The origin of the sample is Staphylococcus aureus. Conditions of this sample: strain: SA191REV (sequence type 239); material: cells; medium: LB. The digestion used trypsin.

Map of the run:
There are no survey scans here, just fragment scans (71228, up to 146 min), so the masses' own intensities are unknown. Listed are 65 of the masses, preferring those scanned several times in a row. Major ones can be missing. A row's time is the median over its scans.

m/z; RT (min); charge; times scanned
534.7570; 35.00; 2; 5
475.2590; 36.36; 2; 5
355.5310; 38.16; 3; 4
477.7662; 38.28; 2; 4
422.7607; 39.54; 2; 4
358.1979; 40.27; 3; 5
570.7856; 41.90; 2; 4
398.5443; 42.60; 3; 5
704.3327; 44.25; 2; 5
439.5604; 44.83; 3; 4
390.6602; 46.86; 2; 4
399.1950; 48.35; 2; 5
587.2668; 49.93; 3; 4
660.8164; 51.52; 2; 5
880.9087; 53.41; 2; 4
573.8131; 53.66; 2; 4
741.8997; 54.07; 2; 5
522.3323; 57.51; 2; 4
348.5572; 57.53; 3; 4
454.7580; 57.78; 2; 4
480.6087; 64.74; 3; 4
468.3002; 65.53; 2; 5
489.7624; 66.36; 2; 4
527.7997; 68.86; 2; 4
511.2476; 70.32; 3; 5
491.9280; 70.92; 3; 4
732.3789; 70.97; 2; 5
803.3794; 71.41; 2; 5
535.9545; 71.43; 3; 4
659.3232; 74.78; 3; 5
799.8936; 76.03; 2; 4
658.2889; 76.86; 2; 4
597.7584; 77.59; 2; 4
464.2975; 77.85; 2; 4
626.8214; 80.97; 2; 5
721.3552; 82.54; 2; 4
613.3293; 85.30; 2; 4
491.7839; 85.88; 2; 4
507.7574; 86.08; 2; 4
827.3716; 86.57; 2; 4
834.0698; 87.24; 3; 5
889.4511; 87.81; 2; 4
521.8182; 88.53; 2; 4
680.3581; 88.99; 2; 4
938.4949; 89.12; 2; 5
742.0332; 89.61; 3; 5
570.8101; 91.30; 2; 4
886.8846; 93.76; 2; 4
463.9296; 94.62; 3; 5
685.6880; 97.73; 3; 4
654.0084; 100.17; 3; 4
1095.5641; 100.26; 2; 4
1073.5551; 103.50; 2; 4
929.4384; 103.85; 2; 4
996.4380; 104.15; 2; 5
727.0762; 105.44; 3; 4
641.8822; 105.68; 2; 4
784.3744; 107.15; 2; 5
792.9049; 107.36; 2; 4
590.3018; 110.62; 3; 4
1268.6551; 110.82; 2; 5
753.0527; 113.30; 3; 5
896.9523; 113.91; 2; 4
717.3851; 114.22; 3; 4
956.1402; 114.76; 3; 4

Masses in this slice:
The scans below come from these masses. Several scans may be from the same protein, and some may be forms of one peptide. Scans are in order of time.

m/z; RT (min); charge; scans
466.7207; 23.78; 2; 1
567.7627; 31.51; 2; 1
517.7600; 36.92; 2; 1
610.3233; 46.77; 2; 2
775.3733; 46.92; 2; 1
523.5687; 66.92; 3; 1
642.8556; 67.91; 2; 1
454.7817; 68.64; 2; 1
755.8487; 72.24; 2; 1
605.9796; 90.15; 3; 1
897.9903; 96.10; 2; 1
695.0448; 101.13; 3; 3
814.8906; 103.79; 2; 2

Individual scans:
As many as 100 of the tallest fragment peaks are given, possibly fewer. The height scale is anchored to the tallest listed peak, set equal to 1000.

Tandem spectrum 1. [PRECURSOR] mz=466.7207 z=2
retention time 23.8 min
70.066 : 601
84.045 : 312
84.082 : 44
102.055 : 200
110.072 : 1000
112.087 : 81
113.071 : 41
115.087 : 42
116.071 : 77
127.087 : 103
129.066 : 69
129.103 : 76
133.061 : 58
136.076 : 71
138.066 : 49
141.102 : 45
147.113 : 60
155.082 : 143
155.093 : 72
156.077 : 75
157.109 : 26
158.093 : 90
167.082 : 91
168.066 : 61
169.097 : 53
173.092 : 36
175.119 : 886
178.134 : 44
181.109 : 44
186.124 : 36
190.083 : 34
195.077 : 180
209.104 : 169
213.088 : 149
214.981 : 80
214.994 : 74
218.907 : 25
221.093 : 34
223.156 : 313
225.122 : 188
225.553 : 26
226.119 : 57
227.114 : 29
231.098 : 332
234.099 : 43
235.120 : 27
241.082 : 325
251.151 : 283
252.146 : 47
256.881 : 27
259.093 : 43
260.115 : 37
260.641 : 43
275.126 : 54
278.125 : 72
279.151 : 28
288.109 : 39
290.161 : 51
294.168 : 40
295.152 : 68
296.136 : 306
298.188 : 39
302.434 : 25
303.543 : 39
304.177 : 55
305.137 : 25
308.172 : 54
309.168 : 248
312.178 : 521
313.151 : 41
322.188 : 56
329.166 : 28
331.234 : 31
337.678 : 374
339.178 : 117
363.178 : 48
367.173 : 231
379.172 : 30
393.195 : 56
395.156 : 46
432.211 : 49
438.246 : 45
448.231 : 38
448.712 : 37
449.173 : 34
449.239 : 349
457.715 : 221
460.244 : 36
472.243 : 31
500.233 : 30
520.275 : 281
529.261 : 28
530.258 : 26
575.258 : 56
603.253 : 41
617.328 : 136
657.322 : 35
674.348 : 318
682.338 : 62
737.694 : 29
Candidates, best first:
1. EEGPAHHR | 95%
Marked peaks:
175.119,y1
312.178,y2
449.239,y3
520.275,y4
260.641,y4^2
617.328,y5
309.168,y5^2
674.348,y6
337.678,y6^2
259.093,b2
157.109,y1-18
158.093,y1-17
294.168,y2-18
295.152,y2-17
432.211,y3-17
657.322,y6-17
329.166,y6-17^2
393.195,y7-18^2
241.082,b2-18
395.156,b4-18
603.253,b6-18
102.055,a1
231.098,a2
457.715,prec-18^2
127.087,internal GP-28
141.102,internal PA-28
155.082,internal GP
169.097,internal PA
181.109,internal AH-28
209.104,internal AH
226.119,internal GPA
275.126,internal HH
363.178,internal GPAH
70.066,imm(P)
84.045,imm(E-18)
110.072,imm(H)
112.087,imm(R-17)

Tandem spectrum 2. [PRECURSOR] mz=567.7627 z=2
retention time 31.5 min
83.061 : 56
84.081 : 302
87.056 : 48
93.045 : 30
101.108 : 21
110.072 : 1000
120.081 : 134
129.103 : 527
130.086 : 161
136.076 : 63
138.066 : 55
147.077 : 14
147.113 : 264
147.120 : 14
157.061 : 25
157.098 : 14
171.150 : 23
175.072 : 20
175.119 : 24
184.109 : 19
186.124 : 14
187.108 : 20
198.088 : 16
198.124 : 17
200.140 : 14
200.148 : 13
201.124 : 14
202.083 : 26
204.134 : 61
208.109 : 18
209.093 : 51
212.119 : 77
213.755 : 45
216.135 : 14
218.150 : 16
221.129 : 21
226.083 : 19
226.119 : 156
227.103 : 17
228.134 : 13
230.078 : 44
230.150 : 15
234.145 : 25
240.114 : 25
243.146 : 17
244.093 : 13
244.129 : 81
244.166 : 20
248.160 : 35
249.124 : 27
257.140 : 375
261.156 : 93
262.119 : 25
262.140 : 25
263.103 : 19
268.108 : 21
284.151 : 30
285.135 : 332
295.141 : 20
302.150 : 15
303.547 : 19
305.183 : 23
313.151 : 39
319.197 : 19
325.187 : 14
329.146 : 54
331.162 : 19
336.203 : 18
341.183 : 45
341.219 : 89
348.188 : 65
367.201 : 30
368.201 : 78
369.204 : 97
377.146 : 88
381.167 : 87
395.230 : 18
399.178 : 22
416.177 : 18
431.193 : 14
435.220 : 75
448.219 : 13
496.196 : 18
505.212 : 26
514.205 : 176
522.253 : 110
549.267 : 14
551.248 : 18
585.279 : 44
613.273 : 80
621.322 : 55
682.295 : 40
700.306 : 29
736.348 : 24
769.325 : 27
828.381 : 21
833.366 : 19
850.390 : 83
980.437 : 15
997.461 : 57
Candidates, best first:
1. HFNDVSSSNK | 99%
Marked peaks:
147.113,y1
261.156,y2
348.188,y3
435.220,y4
522.253,y5
621.322,y6
736.348,y7
850.390,y8
997.461,y9
285.135,b2
399.178,b3
514.205,b4
613.273,b5
700.306,b6
129.103,y1-18
130.086,y1-17
243.146,y2-18
244.129,y2-17
331.162,y3-17
833.366,y8-17
980.437,y9-17
381.167,b3-18
496.196,b4-18
682.295,b6-18
769.325,b7-18
257.140,a2
585.279,a5
147.077,internal SS-28
157.061,internal SS-18
175.072,internal SS
187.108,internal VS
202.083,internal SN
230.078,internal ND
262.119,internal FN
329.146,internal NDV
377.146,internal FND
416.177,internal NDVS
84.081,imm(K-17)
87.056,imm(N)
101.108,imm(K)
110.072,imm(H)
120.081,imm(F)

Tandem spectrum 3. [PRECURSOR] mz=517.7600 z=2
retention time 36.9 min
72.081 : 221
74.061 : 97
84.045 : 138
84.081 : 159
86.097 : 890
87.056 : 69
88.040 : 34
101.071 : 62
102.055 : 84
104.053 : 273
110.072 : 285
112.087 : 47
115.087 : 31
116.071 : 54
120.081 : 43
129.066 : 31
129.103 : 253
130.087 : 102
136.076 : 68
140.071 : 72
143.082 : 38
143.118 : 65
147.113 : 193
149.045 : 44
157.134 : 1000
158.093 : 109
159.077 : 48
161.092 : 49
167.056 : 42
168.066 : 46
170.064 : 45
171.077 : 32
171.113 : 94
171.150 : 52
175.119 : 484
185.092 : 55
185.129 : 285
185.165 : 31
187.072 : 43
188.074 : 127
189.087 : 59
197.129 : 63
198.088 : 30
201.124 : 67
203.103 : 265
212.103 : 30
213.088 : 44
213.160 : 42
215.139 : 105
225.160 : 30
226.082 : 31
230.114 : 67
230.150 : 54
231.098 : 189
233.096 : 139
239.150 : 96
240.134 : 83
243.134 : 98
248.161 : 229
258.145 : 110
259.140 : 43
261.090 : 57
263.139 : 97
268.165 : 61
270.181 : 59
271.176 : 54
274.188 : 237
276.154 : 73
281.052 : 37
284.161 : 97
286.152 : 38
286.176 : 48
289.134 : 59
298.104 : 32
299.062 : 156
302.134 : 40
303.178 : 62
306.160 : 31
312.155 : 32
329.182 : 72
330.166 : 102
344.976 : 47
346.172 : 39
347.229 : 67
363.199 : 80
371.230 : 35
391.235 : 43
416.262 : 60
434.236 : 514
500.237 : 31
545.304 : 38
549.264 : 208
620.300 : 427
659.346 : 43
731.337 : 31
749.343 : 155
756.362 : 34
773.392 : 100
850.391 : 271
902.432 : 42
Candidates, best first:
1. AITEADASTR | 99%
Marked peaks:
175.119,y1
363.199,y3
434.236,y4
549.264,y5
620.300,y6
749.343,y7
850.391,y8
185.129,b2
286.176,b3
158.093,y1-17
259.140,y2-17
346.172,y3-17
731.337,y7-18
268.165,b3-18
157.134,a2
159.077,internal AS
161.092,internal ST-28
171.077,internal ST-18
187.072,internal AD
189.087,internal ST
197.129,internal IT-18
203.103,internal TE-28
213.088,internal TE-18
215.139,internal IT
231.098,internal TE
302.134,internal TEA
74.061,imm(T)
84.045,imm(E-18)
86.097,imm(L/I)
88.040,imm(D)
102.055,imm(E)
112.087,imm(R-17)

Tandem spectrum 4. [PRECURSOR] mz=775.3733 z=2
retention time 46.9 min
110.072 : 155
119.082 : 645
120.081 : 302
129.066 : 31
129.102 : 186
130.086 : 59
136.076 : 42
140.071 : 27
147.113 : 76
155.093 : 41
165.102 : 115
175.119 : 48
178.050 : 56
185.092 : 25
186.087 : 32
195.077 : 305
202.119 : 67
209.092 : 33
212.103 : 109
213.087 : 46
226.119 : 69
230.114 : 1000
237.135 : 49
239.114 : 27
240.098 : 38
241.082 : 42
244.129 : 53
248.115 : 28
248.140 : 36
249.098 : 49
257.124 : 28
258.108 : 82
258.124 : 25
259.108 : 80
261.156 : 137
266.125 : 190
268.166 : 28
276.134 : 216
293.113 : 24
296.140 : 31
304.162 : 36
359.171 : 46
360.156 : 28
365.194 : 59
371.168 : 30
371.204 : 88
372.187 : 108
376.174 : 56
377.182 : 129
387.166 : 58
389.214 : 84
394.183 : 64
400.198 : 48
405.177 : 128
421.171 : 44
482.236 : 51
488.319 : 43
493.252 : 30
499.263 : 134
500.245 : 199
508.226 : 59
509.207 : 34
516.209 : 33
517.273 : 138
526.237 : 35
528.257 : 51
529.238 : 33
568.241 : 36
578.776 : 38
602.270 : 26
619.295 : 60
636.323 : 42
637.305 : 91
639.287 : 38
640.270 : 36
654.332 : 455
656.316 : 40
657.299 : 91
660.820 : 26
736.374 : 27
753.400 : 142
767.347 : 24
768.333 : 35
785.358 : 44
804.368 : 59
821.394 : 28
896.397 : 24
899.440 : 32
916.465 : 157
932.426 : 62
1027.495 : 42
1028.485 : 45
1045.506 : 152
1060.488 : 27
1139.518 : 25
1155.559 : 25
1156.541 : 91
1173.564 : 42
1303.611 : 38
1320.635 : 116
Candidates, best first:
1. TQFQEYVHQQNK | 99%
Marked peaks:
147.113,y1
261.156,y2
389.214,y3
517.273,y4
654.332,y5
753.400,y6
916.465,y7
1045.506,y8
1173.564,y9
1320.635,y10
660.820,y10^2
230.114,b2
377.182,b3
129.102,y1-18
130.086,y1-17
244.129,y2-17
371.204,y3-18
372.187,y3-17
499.263,y4-18
500.245,y4-17
637.305,y5-17
736.374,y6-17
899.440,y7-17
1027.495,y8-18
1028.485,y8-17
1155.559,y9-18
1156.541,y9-17
578.776,y9-17^2
1303.611,y10-17
212.103,b2-18
213.087,b2-17
359.171,b3-18
360.156,b3-17
202.119,a2
237.135,internal VH
240.098,internal QE-18
248.140,internal QF-28
257.124,internal QQ
258.108,internal QE
266.125,internal HQ
276.134,internal QF
293.113,internal EY
365.194,internal VHQ
371.168,internal QQN
387.166,internal FQE-18
394.183,internal HQQ
400.198,internal YVH
405.177,internal FQE
421.171,internal QEY
493.252,internal VHQQ
508.226,internal HQQN
528.257,internal YVHQ
529.238,internal EYVH
568.241,internal FQEY
110.072,imm(H)
120.081,imm(F)
136.076,imm(Y)

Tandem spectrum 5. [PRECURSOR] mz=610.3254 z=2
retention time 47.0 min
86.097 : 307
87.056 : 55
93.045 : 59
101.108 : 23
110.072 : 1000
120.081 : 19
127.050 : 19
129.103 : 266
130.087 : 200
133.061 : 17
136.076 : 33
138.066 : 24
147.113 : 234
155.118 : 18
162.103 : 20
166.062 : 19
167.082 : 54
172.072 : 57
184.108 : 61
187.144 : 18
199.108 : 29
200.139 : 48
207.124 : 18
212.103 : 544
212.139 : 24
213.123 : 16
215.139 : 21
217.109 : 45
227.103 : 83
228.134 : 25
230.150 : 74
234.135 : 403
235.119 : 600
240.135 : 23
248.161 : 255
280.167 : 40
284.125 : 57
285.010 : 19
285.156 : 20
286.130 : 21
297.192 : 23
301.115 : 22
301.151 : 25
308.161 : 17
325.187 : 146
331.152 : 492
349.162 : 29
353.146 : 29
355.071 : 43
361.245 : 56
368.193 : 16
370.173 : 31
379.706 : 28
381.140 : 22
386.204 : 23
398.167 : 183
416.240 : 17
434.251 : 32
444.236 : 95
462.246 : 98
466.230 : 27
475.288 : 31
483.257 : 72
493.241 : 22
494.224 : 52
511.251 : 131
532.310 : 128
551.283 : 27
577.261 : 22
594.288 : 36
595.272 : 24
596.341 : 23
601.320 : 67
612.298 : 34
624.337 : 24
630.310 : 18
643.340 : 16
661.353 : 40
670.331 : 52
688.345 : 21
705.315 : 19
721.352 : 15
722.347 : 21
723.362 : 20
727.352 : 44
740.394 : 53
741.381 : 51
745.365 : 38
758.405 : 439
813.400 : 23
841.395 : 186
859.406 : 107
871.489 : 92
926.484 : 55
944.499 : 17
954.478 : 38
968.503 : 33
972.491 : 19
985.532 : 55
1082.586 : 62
Candidates, best first:
1. HPNLPEGNLTK | 99%
Marked peaks:
147.113,y1
248.161,y2
361.245,y3
475.288,y4
532.310,y5
661.353,y6
758.405,y7
379.706,y7^2
871.489,y8
985.532,y9
1082.586,y10
235.119,b2
349.162,b3
462.246,b4
688.345,b6
745.365,b7
859.406,b8
972.491,b9
129.103,y1-18
130.087,y1-17
230.150,y2-18
643.340,y6-18
740.394,y7-18
741.381,y7-17
968.503,y9-17
217.109,b2-18
331.152,b3-18
444.236,b4-18
670.331,b6-18
727.352,b7-18
841.395,b8-18
954.478,b9-18
207.124,a2
434.251,a4
944.499,a9
601.320,prec-18^2
172.072,internal GN
184.108,internal PN-28
187.144,internal LT-28
199.108,internal PE-28
200.139,internal NL-28
212.103,internal PN
215.139,internal LT
227.103,internal PE
228.134,internal NL
284.125,internal PEG
285.156,internal GNL
301.115,internal EGN
325.187,internal PNL
386.204,internal GNLT
398.167,internal PEGN
511.251,internal PEGNL
551.283,internal PNLPE
612.298,internal PEGNLT
86.097,imm(L/I)
87.056,imm(N)
101.108,imm(K)
110.072,imm(H)

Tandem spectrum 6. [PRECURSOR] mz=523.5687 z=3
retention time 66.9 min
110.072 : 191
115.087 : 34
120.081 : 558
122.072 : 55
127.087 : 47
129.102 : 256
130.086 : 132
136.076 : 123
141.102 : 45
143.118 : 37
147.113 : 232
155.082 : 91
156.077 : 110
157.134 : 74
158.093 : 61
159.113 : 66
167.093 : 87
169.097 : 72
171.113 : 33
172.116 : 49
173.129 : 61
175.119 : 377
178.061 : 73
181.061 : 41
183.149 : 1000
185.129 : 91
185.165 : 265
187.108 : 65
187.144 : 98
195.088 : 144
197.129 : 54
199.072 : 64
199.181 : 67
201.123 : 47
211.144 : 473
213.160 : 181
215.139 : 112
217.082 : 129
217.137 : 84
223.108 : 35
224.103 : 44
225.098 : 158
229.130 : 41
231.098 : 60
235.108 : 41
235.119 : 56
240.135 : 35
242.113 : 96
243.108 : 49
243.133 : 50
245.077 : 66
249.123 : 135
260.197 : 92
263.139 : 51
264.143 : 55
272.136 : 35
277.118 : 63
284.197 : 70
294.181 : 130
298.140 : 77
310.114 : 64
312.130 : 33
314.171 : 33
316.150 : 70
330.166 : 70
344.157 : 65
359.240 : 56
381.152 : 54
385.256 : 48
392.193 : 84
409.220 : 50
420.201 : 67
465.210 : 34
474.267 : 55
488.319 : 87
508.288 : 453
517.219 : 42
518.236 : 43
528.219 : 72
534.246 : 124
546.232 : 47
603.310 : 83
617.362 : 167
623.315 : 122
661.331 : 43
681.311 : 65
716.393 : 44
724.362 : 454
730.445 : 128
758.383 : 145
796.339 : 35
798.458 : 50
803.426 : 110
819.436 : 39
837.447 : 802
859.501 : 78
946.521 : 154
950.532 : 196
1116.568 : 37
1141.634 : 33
Candidates, best first:
1. SHSSFINDFNMNR | 99%
Marked peaks:
175.119,y1
420.201,y3
534.246,y4
681.311,y5
796.339,y6
225.098,b2
312.130,b3
546.232,b5
330.166,b6^2
518.236,b9^2
158.093,y1-17
272.136,y2-17
517.219,y4-17
381.152,b4-18
528.219,b5-18
110.072,imm(H)
120.081,imm(F)

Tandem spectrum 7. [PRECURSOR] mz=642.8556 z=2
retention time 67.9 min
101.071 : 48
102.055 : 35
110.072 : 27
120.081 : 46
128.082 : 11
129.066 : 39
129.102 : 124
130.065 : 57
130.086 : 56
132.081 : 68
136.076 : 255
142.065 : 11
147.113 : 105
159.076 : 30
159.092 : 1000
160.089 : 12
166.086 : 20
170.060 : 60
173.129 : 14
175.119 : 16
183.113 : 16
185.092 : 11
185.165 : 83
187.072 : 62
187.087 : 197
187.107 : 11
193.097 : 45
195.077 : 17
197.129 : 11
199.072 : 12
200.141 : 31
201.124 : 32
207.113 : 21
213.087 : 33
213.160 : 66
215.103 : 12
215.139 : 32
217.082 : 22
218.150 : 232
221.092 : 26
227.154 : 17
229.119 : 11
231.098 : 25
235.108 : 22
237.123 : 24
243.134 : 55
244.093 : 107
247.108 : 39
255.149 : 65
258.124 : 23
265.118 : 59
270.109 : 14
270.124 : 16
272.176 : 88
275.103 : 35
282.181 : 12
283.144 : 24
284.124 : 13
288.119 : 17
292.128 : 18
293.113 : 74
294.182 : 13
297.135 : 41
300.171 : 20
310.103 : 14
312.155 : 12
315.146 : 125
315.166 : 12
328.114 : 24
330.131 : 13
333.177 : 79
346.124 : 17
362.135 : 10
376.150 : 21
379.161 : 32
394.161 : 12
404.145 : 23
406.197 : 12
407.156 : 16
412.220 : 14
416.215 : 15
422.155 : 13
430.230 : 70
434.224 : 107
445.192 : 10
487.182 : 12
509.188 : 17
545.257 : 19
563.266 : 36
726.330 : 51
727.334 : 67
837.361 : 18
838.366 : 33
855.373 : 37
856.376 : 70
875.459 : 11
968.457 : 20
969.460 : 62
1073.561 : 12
Candidates, best first: not identified
Part of the spectrum fits: GAWLEYETDAK, 2+, precursor 641.80. Ions: b2 129.066, y1 147.113, y2 218.150, b3 315.146, y3 333.177, y4 434.224, y5 563.266, y6 726.330, y7 855.373, y8 968.457

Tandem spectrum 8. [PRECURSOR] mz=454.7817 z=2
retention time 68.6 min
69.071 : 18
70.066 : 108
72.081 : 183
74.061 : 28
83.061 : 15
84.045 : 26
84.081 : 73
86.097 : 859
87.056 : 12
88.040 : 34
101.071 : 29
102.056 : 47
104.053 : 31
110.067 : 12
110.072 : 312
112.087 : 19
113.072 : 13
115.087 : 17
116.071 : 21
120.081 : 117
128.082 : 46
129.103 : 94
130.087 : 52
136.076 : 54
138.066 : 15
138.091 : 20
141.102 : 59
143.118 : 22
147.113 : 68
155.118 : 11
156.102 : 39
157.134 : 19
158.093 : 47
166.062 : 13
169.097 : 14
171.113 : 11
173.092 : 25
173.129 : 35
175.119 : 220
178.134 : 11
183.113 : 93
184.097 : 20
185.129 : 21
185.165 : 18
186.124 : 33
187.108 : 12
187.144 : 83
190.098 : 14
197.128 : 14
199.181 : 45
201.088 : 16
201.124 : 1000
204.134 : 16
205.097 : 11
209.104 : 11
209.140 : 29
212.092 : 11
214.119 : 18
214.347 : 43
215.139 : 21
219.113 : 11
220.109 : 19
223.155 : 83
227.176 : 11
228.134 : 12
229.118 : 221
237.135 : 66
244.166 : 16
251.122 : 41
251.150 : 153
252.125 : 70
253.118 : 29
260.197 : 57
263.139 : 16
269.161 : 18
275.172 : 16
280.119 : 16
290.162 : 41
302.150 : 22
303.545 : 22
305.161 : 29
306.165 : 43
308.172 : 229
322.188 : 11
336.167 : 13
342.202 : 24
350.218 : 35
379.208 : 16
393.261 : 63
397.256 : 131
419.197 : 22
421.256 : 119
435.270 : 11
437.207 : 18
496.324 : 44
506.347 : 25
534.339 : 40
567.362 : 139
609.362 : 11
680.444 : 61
Candidates, best first:
1. DLLAVHLK | 99%
Marked peaks:
147.113,y1
260.197,y2
397.256,y3
496.324,y4
567.362,y5
680.444,y6
229.118,b2
342.202,b3
129.103,y1-18
130.087,y1-17
88.040,a1
201.124,a2
143.118,internal AV-28
157.134,internal LA-28
171.113,internal AV
185.129,internal LA
199.181,internal LL-28
209.140,internal VH-28
223.155,internal HL-28
227.176,internal LL
237.135,internal VH
251.150,internal HL
308.172,internal AVH
350.218,internal VHL
421.256,internal LAVH
72.081,imm(V)
84.081,imm(K-17)
86.097,imm(L/I)
110.072,imm(H)

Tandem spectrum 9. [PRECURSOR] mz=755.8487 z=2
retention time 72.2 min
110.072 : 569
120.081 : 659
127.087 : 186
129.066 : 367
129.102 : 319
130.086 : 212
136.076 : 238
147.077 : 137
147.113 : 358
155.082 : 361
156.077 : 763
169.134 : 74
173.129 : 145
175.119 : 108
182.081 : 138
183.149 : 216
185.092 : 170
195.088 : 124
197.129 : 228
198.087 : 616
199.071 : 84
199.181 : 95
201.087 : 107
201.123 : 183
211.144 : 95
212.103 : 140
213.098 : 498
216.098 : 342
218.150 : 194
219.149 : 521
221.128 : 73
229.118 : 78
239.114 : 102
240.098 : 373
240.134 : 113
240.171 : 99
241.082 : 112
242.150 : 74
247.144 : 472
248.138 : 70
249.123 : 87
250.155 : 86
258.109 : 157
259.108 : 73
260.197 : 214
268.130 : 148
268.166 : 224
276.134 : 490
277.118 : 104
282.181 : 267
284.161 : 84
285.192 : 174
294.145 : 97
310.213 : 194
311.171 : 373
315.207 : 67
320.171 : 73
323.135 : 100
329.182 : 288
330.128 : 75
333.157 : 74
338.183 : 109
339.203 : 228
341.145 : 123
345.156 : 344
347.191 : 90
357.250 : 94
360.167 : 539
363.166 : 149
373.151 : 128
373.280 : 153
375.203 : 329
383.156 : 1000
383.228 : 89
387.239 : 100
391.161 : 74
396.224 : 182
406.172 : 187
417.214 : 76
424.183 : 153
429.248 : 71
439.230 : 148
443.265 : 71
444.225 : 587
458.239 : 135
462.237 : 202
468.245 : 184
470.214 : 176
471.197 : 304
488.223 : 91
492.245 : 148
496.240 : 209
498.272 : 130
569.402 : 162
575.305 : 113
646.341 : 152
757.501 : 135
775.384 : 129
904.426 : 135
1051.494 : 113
Candidates, best first:
1. EQTTFEEALDEAK | 99%
Marked peaks:
147.113,y1
218.150,y2
347.191,y3
575.305,y5
646.341,y6
775.384,y7
904.426,y8
1051.494,y9
258.109,b2
129.102,y1-18
130.086,y1-17
201.123,y2-17
329.182,y3-18
240.098,b2-18
241.082,b2-17
341.145,b3-18
120.081,imm(F)

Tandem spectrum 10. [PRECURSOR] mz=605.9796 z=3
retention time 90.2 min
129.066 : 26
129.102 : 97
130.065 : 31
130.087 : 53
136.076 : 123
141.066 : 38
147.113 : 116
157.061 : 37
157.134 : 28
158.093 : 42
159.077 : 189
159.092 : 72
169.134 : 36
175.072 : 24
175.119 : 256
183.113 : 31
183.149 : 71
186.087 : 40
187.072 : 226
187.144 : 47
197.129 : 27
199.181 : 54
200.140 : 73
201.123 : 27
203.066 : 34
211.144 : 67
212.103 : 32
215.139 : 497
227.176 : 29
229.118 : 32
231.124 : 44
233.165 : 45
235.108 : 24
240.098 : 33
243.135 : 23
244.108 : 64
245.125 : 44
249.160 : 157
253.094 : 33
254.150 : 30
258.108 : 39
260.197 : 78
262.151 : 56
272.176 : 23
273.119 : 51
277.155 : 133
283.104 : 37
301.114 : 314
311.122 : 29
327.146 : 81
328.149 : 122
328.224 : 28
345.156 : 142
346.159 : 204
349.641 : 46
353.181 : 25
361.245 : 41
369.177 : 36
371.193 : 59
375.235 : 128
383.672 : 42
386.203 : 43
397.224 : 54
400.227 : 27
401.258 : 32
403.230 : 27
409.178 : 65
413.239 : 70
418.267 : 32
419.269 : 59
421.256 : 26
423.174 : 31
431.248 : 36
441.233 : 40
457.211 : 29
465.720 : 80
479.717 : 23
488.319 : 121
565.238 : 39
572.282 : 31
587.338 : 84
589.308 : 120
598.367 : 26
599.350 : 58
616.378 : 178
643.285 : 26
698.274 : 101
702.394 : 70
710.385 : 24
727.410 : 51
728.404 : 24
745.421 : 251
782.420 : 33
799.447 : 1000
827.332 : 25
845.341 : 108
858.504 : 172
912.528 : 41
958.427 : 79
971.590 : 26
Candidates, best first:
1. SDDKHDFIIEQILSR | 99%
Marked peaks:
175.119,y1
262.151,y2
375.235,y3
488.319,y4
616.378,y5
745.421,y6
858.504,y7
971.590,y8
203.066,b2
698.274,b6
349.641,b6^2
845.341,b7
423.174,b7^2
958.427,b8
479.717,b8^2
158.093,y1-17
245.125,y2-17
598.367,y5-18
599.350,y5-17
727.410,y6-18
565.238,b5-18
827.332,b7-18
175.072,a2
353.181,internal IEQ-18
371.193,internal IEQ

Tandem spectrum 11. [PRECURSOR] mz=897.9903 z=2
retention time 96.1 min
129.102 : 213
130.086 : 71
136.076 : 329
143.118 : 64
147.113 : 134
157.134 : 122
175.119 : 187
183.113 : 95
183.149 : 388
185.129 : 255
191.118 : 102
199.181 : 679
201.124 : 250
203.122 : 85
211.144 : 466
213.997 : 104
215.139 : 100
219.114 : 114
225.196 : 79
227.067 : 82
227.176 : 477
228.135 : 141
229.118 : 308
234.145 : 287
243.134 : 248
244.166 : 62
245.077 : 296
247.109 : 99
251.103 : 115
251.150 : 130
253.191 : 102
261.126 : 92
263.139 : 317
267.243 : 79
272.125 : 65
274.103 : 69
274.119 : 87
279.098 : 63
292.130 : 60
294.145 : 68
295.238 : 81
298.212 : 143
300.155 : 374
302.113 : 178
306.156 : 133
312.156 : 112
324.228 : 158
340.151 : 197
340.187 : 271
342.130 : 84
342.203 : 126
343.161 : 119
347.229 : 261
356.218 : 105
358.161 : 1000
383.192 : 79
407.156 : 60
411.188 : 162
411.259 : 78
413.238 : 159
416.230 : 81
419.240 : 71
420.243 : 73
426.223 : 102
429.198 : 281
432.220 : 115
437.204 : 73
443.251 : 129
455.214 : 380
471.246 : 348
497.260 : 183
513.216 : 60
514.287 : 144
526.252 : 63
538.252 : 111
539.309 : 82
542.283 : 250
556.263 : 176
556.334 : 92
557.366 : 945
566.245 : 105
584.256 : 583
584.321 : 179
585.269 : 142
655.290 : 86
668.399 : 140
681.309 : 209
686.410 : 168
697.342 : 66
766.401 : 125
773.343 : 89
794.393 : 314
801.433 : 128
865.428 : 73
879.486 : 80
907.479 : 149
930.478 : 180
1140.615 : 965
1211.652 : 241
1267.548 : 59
Candidates, best first:
1. ILEDLAPLEDEPIISK | 99%
Marked peaks:
147.113,y1
234.145,y2
347.229,y3
557.366,y5
686.410,y6
801.433,y7
930.478,y8
1140.615,y10
1211.652,y11
227.176,b2
356.218,b3
471.246,b4
129.102,y1-18
130.086,y1-17
668.399,y6-18
199.181,a2
443.251,a4
300.155,internal DLA
324.228,internal PII
340.151,internal LED-18
340.187,internal PLE
342.130,internal DEP
358.161,internal LED
411.259,internal PIIS
429.198,internal EDLA
455.214,internal PLED
584.256,internal PLEDE
681.309,internal PLEDEP

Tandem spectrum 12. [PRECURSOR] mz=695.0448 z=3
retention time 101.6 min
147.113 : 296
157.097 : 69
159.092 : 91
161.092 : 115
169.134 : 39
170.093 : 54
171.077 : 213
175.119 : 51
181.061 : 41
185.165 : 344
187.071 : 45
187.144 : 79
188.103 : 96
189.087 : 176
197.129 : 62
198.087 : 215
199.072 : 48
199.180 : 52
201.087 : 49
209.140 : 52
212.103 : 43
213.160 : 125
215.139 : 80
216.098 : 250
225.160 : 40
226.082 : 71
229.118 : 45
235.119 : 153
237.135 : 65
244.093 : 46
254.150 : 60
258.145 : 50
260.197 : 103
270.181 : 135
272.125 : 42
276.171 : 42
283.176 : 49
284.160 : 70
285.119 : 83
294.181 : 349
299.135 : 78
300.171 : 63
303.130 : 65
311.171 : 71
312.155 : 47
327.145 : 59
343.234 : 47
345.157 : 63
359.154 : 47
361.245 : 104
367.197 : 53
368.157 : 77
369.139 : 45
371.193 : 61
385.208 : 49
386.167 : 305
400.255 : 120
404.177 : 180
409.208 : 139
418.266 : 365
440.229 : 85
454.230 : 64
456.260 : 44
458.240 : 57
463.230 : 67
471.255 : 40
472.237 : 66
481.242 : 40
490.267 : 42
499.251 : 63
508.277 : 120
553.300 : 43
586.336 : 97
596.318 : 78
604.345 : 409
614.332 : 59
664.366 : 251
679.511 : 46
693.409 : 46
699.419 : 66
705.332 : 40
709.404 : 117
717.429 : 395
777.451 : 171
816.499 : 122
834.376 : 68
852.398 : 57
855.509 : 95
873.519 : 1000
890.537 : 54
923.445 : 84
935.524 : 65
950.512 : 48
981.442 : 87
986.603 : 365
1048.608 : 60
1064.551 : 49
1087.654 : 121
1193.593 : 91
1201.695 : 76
Candidates, best first:
1. VIFPHVEQNELLGVVDFK | 99%
Marked peaks:
147.113,y1
294.181,y2
409.208,y3
508.277,y4
664.366,y6
777.451,y7
890.537,y8
213.160,b2
693.409,b6
950.512,b8
1064.551,b9
1193.593,b10
276.171,y2-18
490.267,y4-18
185.165,a2
270.181,internal LGV
371.193,internal GVVD
463.230,internal PHVE
705.332,internal PHVEQN

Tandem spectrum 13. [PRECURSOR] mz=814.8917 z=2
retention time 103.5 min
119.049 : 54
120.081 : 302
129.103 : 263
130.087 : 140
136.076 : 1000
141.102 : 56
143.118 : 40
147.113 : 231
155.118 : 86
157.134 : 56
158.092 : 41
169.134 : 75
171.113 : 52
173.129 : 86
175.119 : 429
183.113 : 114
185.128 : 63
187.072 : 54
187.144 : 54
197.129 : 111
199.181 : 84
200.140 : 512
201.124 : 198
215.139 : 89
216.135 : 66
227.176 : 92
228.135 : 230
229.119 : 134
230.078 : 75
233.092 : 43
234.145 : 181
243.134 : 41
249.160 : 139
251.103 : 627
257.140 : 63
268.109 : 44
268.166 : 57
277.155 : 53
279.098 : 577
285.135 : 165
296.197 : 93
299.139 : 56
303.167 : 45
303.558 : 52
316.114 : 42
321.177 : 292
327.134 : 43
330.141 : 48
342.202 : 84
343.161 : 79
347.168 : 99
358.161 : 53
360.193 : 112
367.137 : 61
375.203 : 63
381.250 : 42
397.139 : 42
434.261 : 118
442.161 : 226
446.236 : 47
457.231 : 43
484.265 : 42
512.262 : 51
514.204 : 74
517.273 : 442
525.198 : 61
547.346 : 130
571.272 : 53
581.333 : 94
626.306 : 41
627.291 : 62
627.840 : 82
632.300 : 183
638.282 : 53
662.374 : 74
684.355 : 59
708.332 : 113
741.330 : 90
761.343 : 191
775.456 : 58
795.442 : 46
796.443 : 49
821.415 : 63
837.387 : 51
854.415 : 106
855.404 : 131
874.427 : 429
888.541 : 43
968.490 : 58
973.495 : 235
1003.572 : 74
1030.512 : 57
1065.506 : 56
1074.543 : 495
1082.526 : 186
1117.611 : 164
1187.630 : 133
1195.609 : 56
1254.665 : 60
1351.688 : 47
Candidates, best first:
1. DYYITVLEDAVGDR | 99%
Marked peaks:
175.119,y1
347.168,y3
446.236,y4
517.273,y5
632.300,y6
761.343,y7
874.427,y8
973.495,y9
1074.543,y10
1187.630,y11
279.098,b2
442.161,b3
158.092,y1-17
330.141,y3-17
638.282,b5-18
251.103,a2
143.118,internal AV-28
171.113,internal AV
173.129,internal TV-28
183.113,internal TV-18
187.072,internal DA
187.144,internal IT-28
197.129,internal IT-18
201.124,internal TV
215.139,internal IT
228.135,internal AVG
243.134,internal LE
249.160,internal YI-28
277.155,internal YI
299.139,internal YY-28
316.114,internal EDA
327.134,internal YY
342.202,internal VLE
343.161,internal DAVG
358.161,internal LED
457.231,internal VLED
136.076,imm(Y)

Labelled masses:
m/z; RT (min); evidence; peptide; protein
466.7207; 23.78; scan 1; EEGPAHHR; rnc
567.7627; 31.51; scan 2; HFNDVSSSNK; N-carbamoylsarcosine amidase (A0A8G2I312)
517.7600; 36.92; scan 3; AITEADASTR; N-carbamoylsarcosine amidase (A0A8G2I312)
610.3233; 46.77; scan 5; HPNLPEGNLTK; rnc
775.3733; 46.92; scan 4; TQFQEYVHQQNK; rnc
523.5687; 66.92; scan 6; SHSSFINDFNMNR; rnc
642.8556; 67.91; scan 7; unknown; -
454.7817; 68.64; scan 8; DLLAVHLK; Homoserine dehydrogenase (A0AA40MI64)
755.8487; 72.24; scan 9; EQTTFEEALDEAK; Homoserine dehydrogenase (A0AA40MI64)
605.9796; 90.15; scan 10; SDDKHDFIIEQILSR; N-carbamoylsarcosine amidase (A0A8G2I312)
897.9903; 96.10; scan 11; ILEDLAPLEDEPIISK; N-carbamoylsarcosine amidase (A0A8G2I312)
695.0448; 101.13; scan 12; VIFPHVEQNELLGVVDFK; rnc
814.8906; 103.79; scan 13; DYYITVLEDAVGDR; N-carbamoylsarcosine amidase (A0A8G2I312)

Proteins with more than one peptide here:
- Scans 1, 4, 5, 6 and 12: 5 peptides of Ribonuclease 3 (rnc, Q931T1). These scans cover residues 39-51, 78-88, 157-186 and 196-203 of its 243 residues.
- Scans 2, 3, 10, 11 and 13: 5 peptides of N-carbamoylsarcosine amidase (NCTC7972_01985, A0A8G2I312). These scans cover residues 54-63, 74-99 and 144-172 of its 186 residues.
- Scans 8 and 9: 2 peptides of Homoserine dehydrogenase (QU38_13000, A0AA40MI64). These scans cover residues 106-113 and 172-184 of its 426 residues.